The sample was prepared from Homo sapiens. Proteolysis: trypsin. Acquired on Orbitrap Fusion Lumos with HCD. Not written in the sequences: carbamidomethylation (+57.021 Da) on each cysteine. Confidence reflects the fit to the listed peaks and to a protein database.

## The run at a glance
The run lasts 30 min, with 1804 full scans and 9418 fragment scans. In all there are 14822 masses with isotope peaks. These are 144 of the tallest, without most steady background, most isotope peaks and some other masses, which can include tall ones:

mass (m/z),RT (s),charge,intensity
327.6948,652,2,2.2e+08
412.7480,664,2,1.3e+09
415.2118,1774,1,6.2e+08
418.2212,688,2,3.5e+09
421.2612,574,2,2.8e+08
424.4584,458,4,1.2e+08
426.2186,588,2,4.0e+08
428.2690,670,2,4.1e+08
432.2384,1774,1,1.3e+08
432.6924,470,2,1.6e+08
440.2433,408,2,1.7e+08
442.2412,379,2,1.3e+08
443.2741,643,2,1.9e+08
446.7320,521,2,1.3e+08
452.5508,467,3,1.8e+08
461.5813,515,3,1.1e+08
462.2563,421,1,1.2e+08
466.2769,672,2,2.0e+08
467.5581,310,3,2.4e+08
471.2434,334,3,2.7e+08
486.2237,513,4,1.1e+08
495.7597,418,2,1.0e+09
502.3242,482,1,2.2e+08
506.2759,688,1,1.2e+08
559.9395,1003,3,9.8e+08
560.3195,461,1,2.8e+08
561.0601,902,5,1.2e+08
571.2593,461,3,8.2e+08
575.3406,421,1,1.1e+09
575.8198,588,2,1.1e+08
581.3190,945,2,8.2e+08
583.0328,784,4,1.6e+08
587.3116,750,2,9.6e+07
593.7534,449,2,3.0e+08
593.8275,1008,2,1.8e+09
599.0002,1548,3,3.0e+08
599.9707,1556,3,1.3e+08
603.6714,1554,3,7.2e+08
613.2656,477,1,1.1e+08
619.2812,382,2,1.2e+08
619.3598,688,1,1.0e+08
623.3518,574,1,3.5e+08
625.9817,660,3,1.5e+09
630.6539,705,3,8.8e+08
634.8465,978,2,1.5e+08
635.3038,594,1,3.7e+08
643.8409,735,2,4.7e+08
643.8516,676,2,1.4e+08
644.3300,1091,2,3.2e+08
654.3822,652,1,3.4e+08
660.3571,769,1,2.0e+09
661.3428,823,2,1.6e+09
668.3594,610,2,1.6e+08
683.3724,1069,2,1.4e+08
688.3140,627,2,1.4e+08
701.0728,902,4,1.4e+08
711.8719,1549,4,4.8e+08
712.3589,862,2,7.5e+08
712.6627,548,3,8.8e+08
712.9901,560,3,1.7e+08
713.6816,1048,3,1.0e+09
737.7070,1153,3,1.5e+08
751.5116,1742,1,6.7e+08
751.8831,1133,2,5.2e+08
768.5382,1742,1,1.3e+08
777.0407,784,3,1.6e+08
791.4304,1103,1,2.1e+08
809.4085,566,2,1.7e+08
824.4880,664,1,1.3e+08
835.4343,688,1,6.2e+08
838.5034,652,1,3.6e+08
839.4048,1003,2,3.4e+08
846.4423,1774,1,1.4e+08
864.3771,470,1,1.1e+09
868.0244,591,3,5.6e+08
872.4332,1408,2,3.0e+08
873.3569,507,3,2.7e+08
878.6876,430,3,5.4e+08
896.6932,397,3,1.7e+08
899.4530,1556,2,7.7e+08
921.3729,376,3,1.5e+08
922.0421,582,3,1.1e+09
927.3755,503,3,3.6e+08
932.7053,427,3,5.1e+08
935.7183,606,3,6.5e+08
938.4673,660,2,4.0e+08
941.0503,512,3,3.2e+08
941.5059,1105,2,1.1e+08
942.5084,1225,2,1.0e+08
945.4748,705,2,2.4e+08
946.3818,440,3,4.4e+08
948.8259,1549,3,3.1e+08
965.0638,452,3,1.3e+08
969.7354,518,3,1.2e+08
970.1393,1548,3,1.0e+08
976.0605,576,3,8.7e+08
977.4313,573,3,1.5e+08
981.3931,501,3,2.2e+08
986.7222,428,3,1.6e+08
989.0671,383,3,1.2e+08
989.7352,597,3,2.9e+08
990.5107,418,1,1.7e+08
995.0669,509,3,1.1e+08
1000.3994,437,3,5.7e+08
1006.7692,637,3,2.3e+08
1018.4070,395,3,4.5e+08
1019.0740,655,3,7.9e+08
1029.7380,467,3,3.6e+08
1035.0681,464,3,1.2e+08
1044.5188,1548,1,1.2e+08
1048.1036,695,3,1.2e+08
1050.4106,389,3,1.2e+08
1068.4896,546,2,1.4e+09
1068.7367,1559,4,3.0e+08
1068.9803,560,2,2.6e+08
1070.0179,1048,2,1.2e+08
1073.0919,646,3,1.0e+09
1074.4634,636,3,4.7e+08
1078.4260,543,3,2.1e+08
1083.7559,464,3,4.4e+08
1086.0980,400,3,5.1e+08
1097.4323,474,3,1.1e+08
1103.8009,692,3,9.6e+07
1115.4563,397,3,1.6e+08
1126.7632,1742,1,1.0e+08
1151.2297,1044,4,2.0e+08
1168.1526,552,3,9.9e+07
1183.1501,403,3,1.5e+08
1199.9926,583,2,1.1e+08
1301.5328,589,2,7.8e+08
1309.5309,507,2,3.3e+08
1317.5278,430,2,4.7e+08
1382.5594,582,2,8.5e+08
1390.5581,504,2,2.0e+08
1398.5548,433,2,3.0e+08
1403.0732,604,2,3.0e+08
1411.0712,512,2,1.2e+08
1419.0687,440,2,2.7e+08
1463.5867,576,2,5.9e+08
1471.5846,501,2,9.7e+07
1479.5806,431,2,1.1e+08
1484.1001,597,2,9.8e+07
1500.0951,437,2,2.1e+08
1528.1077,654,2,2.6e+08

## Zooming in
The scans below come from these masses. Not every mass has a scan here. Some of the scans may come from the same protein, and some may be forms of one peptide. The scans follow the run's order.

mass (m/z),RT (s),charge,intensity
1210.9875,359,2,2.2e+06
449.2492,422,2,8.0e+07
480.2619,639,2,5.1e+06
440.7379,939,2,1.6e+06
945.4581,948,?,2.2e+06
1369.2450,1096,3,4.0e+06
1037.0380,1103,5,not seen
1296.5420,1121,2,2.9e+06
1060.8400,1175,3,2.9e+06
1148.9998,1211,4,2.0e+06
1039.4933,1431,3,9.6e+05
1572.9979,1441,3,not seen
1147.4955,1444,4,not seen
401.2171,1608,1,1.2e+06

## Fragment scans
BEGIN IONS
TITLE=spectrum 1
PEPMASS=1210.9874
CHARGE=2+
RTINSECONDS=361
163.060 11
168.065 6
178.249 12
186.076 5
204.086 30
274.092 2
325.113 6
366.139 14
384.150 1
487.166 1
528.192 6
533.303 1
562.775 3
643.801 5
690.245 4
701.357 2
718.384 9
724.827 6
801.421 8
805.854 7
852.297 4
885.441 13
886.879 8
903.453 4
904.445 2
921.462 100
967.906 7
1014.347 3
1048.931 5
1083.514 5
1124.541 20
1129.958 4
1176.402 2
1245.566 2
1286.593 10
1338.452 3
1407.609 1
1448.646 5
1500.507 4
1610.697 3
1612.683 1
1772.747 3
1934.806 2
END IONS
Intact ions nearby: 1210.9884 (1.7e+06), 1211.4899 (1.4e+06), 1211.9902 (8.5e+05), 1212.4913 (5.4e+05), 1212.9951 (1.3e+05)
Annotation: no ion series assigned
Ranked matches: unknown

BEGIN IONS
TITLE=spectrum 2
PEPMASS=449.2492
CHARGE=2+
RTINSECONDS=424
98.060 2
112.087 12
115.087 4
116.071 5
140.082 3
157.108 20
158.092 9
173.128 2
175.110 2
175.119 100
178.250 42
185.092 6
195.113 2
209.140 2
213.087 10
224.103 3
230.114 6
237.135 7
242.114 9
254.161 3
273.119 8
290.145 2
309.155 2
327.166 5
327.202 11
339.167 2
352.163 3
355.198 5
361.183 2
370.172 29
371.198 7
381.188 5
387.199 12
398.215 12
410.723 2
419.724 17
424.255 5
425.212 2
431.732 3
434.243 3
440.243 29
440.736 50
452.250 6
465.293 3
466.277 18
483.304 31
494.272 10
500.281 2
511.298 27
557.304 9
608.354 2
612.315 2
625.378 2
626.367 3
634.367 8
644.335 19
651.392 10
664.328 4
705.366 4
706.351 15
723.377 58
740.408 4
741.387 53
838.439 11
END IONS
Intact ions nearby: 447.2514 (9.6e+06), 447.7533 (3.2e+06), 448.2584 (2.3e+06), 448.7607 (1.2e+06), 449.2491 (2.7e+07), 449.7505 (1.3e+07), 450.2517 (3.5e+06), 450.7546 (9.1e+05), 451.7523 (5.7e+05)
Annotation: y1 (175.119), b7 (723.377), y7 (741.387), precursor-NH3^2+ (440.736), a5 (483.304), precursor-H2O^2+ (440.243), y3-NH3 (370.172), b5 (511.298), y1-H2O (157.108), y6 (644.335), b7-NH3 (706.351), y3 (387.199), b4 (398.215), immonium R-NH3 (112.087), b5-NH3 (494.272), internal PD (213.087), y1-NH3 (158.092), y5 (557.304), internal PSG (242.114), y2-NH3 (273.119), b2-NH3 (237.135), y7^2+ (371.198), internal PSGIP (452.250), internal PS (185.092), b4-NH3 (381.188), internal PSGI (355.198), b7-H2O (705.366), b2 (254.161), internal PSG-H2O (224.103), y2 (290.145), y4 (500.281), b6 (608.354)
Ranked matches:
  RPSGIPDR (prob. 0.99)

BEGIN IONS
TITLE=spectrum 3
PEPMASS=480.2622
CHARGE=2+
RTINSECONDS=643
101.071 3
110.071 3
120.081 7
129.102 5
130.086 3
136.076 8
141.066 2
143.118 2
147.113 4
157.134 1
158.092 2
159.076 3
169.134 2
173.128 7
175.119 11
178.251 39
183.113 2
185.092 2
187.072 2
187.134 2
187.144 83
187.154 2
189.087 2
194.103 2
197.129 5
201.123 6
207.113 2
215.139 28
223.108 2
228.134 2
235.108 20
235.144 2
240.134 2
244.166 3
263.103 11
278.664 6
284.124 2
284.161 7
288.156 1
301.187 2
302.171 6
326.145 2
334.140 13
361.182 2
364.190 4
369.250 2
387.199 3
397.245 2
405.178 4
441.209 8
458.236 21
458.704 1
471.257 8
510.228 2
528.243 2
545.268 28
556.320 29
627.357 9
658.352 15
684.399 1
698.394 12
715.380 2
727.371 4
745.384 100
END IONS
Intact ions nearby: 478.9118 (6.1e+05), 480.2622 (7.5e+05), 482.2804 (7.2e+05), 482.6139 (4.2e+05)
Annotation: y7 (745.384), a2 (187.144), b2 (215.139), y5 (545.268), y4 (458.236), y6 (658.352), y1 (175.119), y4-NH3 (441.209), precursor-H2O^2+ (471.257), b3-H2O (284.161), internal LS-CO (173.128), b3 (302.171), internal LS (201.123), b2-H2O (197.129), y7-H2O (727.371), y7-H2O^2+ (364.190), internal GE-CO (159.076), b4-H2O (397.245), internal PGE (284.124), y1-NH3 (158.092), internal GE (187.072), internal SP (185.092), y5-NH3 (528.243), internal LS-H2O (183.113), y3 (361.182), internal SLS (288.156)
Ranked matches:
  TLSLSPGER (prob. 0.99)

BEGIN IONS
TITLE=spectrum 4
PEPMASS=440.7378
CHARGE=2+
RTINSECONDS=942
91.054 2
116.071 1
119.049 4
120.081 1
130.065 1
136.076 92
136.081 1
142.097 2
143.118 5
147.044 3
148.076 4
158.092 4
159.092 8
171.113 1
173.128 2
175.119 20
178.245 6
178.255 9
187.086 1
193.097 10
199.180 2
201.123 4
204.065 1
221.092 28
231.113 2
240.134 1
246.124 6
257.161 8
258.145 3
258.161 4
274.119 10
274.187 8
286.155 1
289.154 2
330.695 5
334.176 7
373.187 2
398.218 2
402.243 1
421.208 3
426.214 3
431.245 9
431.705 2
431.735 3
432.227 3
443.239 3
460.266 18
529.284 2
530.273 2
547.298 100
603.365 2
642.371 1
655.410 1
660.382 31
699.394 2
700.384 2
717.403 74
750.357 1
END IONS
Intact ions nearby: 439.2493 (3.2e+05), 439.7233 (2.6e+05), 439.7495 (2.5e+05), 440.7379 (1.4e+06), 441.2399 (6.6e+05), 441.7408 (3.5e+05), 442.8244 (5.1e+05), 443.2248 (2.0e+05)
Annotation: y4 (547.298), immonium Y (136.076), y6 (717.403), y5 (660.382), b2 (221.092), y1 (175.119), y3 (460.266), internal SW (274.119), a2 (193.097), y2-NH3 (257.161), y2 (274.187), immonium W (159.092), b3 (334.176), internal SW-CO (246.124), y5^2+ (330.695), internal GI-CO (143.118), y1-NH3 (158.092), internal WV-CO (258.161), internal IS (201.123), internal GIS (258.145), precursor-NH3^2+ (432.227), b4 (421.208), y3-NH3 (443.239), precursor-H2O^2+ (431.735), y6-H2O (699.394), y4-NH3 (530.273), internal SWV (373.187), internal IS-CO (173.128), y4-H2O (529.284), y5-H2O (642.371), internal WV (286.155), internal GI (171.113), internal GIS-H2O (240.134)
Ranked matches:
  YGISWVR (prob. 0.99)

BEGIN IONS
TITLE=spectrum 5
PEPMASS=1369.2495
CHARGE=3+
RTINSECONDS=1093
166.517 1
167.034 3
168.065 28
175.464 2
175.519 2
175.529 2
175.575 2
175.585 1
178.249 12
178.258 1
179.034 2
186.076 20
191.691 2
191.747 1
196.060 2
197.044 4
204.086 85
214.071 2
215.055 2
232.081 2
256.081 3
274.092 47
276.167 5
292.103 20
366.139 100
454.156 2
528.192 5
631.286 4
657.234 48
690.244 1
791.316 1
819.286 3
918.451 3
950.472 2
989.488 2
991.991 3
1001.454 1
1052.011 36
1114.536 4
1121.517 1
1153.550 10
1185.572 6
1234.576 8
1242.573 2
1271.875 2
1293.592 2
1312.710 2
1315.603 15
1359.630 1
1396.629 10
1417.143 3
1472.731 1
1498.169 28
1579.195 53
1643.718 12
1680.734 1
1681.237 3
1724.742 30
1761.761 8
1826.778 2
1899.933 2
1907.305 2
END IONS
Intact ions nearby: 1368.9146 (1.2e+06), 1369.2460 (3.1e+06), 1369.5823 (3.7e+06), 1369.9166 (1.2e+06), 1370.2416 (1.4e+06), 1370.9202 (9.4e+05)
Annotation: HexHexNAc (366.139), HexNAc (204.086), HexHexNAcNeuAc (657.234), NeuAc-H2O (274.092), Y1^2+ (1052.011), HexNAc-2H2O (168.065), NeuAc (292.103), HexNAc-H2O (186.076), Y4^2+ (1315.603), Y5^2+ (1396.629), Y2^2+ (1153.550), Y3^2+ (1234.576), b10 (1185.572), Hex2HexNAc (528.192), y2 (276.167), b9 (1114.536), b5 (631.286), Y0^2+ (950.472), Y0 (1899.933), b8 (1001.454), b6 (791.316)
Ranked matches:
  KVCQDCPLLAPLN[+2204.7724]DTR at M+1 (prob. 0.90)

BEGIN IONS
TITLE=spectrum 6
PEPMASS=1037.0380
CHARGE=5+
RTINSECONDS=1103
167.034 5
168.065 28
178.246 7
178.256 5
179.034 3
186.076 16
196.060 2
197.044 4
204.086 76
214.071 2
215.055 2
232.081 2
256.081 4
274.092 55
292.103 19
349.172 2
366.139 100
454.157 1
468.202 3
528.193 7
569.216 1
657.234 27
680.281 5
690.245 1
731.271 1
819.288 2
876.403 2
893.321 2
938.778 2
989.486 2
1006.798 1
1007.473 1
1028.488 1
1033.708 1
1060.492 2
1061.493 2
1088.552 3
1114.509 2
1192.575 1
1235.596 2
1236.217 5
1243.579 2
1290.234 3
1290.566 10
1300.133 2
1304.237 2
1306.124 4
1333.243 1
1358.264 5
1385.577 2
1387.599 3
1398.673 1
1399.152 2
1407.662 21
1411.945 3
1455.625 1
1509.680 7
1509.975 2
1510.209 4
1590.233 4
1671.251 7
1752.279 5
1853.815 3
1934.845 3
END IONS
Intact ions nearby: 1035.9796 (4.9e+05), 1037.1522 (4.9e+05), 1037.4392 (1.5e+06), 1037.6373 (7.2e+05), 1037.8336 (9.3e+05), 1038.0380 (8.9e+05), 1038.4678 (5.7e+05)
Annotation: HexHexNAc (366.139), HexNAc (204.086), NeuAc-H2O (274.092), HexNAc-2H2O (168.065), HexHexNAcNeuAc (657.234), Y1^2+ (1407.662), NeuAc (292.103), HexNAc-H2O (186.076), Y4^2+ (1671.251), Hex2HexNAc (528.193), Y5^2+ (1752.279), b6 (680.281), Y0^2+ (1306.124), Y3^2+ (1590.233), b4 (468.202), b10 (1088.552), b9 (989.486), Y4^3+ (1114.509), Y1^3+ (938.778), Y3^3+ (1060.492), b8 (876.403), y3 (349.172)
Ranked matches:
  LGHCPDPVLVNGEFSSSGPVN[+2569.9046]VSDK (prob. 0.90)

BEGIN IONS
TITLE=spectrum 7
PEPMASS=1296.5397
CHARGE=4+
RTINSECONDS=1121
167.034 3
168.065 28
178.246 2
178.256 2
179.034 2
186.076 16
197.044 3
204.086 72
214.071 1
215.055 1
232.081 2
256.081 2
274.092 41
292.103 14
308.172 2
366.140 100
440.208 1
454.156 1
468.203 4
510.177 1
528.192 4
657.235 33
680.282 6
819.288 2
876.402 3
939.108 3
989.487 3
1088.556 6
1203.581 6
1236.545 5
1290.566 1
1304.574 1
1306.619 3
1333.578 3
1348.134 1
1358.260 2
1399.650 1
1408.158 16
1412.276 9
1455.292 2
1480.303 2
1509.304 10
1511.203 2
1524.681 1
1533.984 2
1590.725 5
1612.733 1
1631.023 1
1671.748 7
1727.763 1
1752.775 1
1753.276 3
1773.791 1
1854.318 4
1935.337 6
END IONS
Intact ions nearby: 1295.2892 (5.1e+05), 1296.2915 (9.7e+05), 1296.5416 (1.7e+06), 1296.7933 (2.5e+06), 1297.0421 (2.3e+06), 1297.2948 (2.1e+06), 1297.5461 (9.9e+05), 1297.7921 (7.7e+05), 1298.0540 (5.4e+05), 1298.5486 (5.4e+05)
Annotation: no ion series assigned
Ranked matches: no peptide assigned

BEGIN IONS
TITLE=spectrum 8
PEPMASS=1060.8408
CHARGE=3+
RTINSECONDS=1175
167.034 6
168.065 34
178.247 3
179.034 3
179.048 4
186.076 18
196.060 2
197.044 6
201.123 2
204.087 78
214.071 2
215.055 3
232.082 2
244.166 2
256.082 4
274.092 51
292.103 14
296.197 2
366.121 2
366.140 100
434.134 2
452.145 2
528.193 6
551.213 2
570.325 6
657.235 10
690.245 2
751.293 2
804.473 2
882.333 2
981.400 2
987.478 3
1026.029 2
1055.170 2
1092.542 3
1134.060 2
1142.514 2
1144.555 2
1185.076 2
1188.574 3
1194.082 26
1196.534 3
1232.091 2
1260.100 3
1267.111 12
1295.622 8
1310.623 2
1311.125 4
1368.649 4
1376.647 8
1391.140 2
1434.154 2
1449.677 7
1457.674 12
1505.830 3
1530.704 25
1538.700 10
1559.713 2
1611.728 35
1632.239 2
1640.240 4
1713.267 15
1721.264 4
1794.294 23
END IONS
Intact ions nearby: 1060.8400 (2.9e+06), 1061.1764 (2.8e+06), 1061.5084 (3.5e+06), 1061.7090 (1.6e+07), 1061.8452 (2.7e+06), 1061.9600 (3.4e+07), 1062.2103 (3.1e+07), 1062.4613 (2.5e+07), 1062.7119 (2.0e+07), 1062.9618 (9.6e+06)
Annotation: no ion series assigned
Ranked matches: none found

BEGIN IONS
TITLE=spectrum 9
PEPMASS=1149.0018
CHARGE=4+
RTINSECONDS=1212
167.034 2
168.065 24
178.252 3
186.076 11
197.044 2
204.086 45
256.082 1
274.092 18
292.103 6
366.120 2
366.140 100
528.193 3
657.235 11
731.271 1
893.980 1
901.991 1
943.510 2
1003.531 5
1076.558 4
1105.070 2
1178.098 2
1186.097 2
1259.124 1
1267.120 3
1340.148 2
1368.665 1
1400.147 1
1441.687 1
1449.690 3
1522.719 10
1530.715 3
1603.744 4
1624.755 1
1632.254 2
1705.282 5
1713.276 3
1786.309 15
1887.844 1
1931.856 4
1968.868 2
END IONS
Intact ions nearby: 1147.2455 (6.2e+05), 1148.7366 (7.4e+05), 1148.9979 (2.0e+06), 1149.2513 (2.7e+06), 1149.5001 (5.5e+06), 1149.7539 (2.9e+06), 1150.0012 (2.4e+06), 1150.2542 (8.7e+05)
Annotation: no ion series assigned
Ranked matches: unknown

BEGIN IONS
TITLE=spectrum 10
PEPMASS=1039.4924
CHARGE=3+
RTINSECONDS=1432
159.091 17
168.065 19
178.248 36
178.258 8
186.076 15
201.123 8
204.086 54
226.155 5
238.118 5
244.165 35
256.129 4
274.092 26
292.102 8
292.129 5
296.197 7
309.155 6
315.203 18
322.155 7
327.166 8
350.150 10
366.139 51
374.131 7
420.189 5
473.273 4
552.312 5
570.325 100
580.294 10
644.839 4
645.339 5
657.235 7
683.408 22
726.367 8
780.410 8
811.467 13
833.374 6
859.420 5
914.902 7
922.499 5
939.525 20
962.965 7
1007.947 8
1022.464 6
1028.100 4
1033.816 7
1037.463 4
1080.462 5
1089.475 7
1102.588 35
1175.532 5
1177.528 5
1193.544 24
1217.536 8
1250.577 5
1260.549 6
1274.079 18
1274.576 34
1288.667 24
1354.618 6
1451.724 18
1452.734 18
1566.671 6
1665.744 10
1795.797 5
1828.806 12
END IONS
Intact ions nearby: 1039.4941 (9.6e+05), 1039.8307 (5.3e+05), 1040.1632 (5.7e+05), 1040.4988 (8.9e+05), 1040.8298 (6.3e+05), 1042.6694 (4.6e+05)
Annotation: y6 (570.325), y10 (1102.588), y2 (244.165), b12 (1193.544), y11 (1288.667), y7 (683.408), y9 (939.525), y3 (315.203), immonium W (159.091), y8 (811.467), b18 (1828.806), internal WY (350.150), internal PGTA (327.166), b2 (201.123), b3-H2O (296.197), precursor-NH3^3+ (1033.816), internal WY-CO (322.155), y11^2+ isotope (645.339), y6-H2O (552.312), b12-H2O (1175.532), b11 (1080.462), internal PGT-H2O (238.118), b13 (1250.577), y9-NH3 (922.499), y2-H2O (226.155), internal YQ (292.129), internal YQQ (420.189), y5 (473.273), internal PGT (256.129), y11^2+ (644.839)
Ranked matches:
  VTISCSGSSSNIGNN[+0.9840]YVSWYQQLPGTAPK (prob. 0.55)
  VTISCSGSSSNIGN[+0.9840]NYVSWYQQLPGTAPK (prob. 0.35)
The fragments leave the site open.

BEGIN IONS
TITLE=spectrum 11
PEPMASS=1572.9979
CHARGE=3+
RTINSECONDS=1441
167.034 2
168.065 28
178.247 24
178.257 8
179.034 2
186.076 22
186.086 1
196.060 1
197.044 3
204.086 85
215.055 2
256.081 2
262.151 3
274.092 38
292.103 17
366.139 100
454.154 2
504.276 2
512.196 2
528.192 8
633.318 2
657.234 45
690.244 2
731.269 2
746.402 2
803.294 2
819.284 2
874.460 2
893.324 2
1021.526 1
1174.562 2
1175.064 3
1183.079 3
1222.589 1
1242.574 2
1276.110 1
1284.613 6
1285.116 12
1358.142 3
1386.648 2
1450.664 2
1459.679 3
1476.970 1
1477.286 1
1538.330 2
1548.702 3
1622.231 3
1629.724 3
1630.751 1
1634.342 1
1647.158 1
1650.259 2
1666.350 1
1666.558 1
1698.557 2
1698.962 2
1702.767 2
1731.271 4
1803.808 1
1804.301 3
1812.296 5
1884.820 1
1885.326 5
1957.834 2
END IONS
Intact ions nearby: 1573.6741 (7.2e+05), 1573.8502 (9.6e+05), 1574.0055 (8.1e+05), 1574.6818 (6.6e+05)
Annotation: HexHexNAc (366.139), HexNAc (204.086), HexHexNAcNeuAc (657.234), NeuAc-H2O (274.092), HexNAc-2H2O (168.065), HexNAc-H2O (186.076), NeuAc (292.103), Y1^2+ isotope (1285.116), Hex2HexNAc (528.192), Y1^2+ (1284.613), Y0^2+ (1183.079), y2 (262.151), y6 (746.402), y4 (504.276), y5 (633.318), y7 (874.460), HexHexNAcFuc (512.196), y8 (1021.526), internal NA (186.086), y16-NH3 (1803.808)
Ranked matches:
  AALAAFNAQNN[+2350.8304]GSNFQLEEISR at M+1 (prob. 0.90)

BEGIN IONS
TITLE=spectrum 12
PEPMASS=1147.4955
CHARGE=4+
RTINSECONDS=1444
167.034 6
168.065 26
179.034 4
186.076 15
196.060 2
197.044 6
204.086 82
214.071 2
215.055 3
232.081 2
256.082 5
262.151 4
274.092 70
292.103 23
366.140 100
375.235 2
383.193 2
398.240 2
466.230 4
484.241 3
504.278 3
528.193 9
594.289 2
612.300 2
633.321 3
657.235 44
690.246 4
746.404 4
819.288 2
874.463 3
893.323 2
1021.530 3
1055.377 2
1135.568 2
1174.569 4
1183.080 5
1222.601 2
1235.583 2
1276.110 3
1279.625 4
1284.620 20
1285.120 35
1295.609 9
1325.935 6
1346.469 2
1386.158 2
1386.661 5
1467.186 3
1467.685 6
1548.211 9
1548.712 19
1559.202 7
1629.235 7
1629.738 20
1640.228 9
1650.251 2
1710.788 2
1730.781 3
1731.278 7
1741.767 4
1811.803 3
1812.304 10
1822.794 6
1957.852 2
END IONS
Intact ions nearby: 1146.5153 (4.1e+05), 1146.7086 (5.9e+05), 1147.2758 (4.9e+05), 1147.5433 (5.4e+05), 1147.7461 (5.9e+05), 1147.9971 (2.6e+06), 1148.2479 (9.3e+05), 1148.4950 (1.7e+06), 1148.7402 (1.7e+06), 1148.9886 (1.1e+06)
Annotation: HexHexNAc (366.140), HexNAc (204.086), NeuAc-H2O (274.092), HexHexNAcNeuAc (657.235), Y1^2+ isotope (1285.120), HexNAc-2H2O (168.065), NeuAc (292.103), Y5^2+ isotope (1629.738), Y1^2+ (1284.620), Y4^2+ isotope (1548.712), HexNAc-H2O (186.076), Hex2HexNAc (528.193), Y4^2+ (1548.211), Y5^2+ (1629.235), Y3^2+ isotope (1467.685), Y2^2+ isotope (1386.661), Y0^2+ (1183.080), y6 (746.404), y11 (1279.625), y2 (262.151), y4 (504.278), y5 (633.321), Y3^2+ (1467.186), y7 (874.463), y8 (1021.530), y3 (375.235), Y2^2+ (1386.158), y9 (1135.568), b5 (398.240), y10 (1222.601)
Ranked matches:
  AALAAFNAQNNGSNFQLEEISR with an N-glycan of about 2222 Da, composition not settled (prob. 0.90)

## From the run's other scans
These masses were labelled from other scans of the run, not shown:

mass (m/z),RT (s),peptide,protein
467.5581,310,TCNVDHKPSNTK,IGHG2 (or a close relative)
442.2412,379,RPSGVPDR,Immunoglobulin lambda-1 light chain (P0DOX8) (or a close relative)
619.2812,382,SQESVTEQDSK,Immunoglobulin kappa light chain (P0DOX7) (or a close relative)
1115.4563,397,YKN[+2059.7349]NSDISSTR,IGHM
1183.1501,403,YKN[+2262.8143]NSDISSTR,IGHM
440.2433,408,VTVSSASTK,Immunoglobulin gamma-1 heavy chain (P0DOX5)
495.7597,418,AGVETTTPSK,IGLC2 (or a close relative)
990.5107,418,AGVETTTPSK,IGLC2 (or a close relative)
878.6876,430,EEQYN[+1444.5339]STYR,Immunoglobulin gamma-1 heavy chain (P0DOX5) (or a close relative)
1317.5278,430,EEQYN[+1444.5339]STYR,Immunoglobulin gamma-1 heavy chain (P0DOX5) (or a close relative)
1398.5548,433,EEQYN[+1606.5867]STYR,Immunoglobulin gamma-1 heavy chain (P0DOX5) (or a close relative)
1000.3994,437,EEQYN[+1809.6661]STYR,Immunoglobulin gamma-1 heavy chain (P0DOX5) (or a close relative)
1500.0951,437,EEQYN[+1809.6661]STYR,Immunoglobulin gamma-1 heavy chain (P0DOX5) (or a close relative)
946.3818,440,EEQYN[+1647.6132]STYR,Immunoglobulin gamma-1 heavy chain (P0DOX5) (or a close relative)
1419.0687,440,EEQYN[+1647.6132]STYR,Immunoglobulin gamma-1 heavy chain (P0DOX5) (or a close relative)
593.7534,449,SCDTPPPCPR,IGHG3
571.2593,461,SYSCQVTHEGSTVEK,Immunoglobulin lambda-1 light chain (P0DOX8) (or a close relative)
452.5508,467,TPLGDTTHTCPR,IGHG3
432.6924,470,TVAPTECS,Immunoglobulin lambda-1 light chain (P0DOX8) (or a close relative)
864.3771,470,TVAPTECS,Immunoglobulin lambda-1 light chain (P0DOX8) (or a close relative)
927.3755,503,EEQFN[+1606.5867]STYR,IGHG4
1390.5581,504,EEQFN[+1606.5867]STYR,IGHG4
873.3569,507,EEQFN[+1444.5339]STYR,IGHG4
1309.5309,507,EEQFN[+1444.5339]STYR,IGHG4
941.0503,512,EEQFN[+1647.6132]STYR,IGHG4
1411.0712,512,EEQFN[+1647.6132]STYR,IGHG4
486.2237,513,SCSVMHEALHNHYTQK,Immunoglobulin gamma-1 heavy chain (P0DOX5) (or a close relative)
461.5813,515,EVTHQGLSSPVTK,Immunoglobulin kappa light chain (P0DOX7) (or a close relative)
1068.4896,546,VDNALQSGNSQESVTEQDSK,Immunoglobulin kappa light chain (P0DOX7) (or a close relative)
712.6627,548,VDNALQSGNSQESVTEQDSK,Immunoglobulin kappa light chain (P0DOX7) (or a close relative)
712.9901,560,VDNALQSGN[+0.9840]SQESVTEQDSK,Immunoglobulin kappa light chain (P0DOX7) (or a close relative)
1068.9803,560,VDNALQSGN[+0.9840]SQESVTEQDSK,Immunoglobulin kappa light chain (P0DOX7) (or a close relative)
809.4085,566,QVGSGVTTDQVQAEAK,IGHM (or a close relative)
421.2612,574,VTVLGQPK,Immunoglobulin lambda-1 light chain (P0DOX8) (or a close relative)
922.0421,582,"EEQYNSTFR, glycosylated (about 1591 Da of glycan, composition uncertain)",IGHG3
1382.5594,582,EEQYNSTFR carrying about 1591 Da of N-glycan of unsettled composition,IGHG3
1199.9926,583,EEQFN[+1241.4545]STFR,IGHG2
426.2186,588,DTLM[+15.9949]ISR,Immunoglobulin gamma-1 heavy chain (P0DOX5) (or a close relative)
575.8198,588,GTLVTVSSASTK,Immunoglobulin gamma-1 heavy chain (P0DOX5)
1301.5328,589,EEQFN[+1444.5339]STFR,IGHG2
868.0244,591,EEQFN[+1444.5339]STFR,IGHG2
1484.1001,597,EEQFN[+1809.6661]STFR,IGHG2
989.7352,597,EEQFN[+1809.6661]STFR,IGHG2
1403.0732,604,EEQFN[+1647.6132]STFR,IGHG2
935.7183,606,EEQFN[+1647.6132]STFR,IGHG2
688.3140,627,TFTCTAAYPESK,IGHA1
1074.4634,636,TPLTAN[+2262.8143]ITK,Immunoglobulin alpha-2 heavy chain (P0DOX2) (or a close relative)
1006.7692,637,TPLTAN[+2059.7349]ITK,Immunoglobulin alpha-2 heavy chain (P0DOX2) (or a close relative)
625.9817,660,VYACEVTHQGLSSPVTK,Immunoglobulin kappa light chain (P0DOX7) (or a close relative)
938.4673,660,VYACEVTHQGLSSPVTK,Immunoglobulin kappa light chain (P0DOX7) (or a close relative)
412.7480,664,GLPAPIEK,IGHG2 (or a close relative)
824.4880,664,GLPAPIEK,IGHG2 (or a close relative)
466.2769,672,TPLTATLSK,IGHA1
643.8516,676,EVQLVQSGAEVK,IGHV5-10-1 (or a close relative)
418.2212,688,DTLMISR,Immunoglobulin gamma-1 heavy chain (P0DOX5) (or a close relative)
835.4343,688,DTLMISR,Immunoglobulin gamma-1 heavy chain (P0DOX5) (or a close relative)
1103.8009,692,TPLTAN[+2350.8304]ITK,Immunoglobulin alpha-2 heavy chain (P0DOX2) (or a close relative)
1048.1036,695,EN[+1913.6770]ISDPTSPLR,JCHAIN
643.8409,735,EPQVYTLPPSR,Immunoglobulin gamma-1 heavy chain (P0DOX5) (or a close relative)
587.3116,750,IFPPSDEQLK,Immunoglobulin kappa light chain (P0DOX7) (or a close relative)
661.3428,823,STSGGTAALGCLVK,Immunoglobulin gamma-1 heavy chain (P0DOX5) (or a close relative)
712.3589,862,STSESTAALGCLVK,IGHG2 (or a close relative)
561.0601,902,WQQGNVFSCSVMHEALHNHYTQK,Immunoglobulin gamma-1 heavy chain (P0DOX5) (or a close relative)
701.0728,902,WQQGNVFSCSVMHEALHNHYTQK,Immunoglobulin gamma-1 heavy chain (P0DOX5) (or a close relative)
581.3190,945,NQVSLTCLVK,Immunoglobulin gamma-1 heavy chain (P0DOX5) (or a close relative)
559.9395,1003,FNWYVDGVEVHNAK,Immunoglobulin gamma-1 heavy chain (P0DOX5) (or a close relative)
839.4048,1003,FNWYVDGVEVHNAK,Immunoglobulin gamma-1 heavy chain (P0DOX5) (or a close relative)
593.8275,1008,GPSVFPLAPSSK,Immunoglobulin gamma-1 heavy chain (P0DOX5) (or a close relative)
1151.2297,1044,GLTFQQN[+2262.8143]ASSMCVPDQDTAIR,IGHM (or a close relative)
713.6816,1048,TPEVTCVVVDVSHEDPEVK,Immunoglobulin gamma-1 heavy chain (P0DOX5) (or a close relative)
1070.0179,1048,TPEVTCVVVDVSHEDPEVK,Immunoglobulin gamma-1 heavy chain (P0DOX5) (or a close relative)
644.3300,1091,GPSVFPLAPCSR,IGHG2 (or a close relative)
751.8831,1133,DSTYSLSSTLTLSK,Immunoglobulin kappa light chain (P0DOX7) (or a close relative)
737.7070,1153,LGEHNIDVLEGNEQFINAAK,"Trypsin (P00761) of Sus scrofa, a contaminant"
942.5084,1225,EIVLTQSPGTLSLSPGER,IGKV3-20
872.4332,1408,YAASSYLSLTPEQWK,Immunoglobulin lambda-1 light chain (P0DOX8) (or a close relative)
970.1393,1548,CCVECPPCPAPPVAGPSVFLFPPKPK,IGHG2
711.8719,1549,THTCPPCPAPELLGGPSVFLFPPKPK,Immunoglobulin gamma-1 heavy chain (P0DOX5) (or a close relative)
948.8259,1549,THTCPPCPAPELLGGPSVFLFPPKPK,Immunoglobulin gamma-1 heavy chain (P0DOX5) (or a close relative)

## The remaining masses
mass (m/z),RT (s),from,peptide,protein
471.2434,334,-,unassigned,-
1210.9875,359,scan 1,unassigned,-
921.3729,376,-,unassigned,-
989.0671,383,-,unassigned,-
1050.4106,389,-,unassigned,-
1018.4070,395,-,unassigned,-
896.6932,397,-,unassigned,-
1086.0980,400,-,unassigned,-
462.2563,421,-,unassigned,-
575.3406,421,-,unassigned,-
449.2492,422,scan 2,RPSGIPDR,IGLV1-51 (or a close relative)
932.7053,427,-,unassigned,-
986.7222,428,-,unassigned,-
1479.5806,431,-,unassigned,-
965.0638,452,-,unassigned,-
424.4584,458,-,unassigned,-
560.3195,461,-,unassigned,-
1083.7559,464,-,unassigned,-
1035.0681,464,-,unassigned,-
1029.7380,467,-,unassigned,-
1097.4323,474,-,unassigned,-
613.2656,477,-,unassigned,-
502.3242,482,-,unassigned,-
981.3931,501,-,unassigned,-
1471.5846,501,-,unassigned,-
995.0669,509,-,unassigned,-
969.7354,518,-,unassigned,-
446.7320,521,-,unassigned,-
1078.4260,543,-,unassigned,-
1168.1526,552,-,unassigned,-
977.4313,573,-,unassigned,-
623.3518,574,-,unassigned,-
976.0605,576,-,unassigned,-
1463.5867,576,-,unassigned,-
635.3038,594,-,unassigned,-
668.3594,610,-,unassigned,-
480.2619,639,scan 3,TLSLSPGER,IGKV3-20 (or a close relative)
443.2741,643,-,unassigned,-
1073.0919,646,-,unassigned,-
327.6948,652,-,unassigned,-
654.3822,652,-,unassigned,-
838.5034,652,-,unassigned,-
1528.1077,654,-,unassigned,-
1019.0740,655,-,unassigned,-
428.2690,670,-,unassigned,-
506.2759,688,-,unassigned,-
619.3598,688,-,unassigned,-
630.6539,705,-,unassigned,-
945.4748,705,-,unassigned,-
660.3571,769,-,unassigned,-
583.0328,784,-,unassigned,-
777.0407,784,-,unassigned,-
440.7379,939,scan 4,YGISWVR,IGHV1-18
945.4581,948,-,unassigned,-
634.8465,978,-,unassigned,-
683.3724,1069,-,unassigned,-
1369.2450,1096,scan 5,KVCQDCPLLAPLN[+2204.7724]DTR at M+1,AHSG
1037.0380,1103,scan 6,LGHCPDPVLVNGEFSSSGPVN[+2569.9046]VSDK,C4BPB
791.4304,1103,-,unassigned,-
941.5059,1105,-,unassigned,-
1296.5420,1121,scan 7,unassigned,-
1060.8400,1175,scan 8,unassigned,-
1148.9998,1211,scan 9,unassigned,-
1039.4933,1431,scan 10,VTISCSGSSSNIGNN[+0.9840]YVSWYQQLPGTAPK (site uncertain),IGLV1-51
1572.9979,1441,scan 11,AALAAFNAQNN[+2350.8304]GSNFQLEEISR at M+1,AHSG
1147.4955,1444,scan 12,AALAAFNAQNNGSNFQLEEISR carrying about 2222 Da of N-glycan of unsettled composition,AHSG
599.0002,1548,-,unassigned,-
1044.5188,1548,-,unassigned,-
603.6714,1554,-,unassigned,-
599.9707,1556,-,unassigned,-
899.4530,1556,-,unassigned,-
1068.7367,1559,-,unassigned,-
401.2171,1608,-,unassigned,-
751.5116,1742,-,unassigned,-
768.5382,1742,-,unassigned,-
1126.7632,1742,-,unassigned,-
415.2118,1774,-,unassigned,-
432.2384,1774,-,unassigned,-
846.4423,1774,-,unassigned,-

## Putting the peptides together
- Scans 2 and 10: 2 peptides of Immunoglobulin lambda variable 1-51 (IGLV1-51, P01701). These scans cover residues 37-65 and 74-81 of its 117 residues. 1 of the peptides could also come from a close relative.
- Scans 5, 11 and 12: 2 peptides of Alpha-2-HS-glycoprotein (AHSG, P02765). These scans cover residues 144-159 and 166-187 of its 367 residues.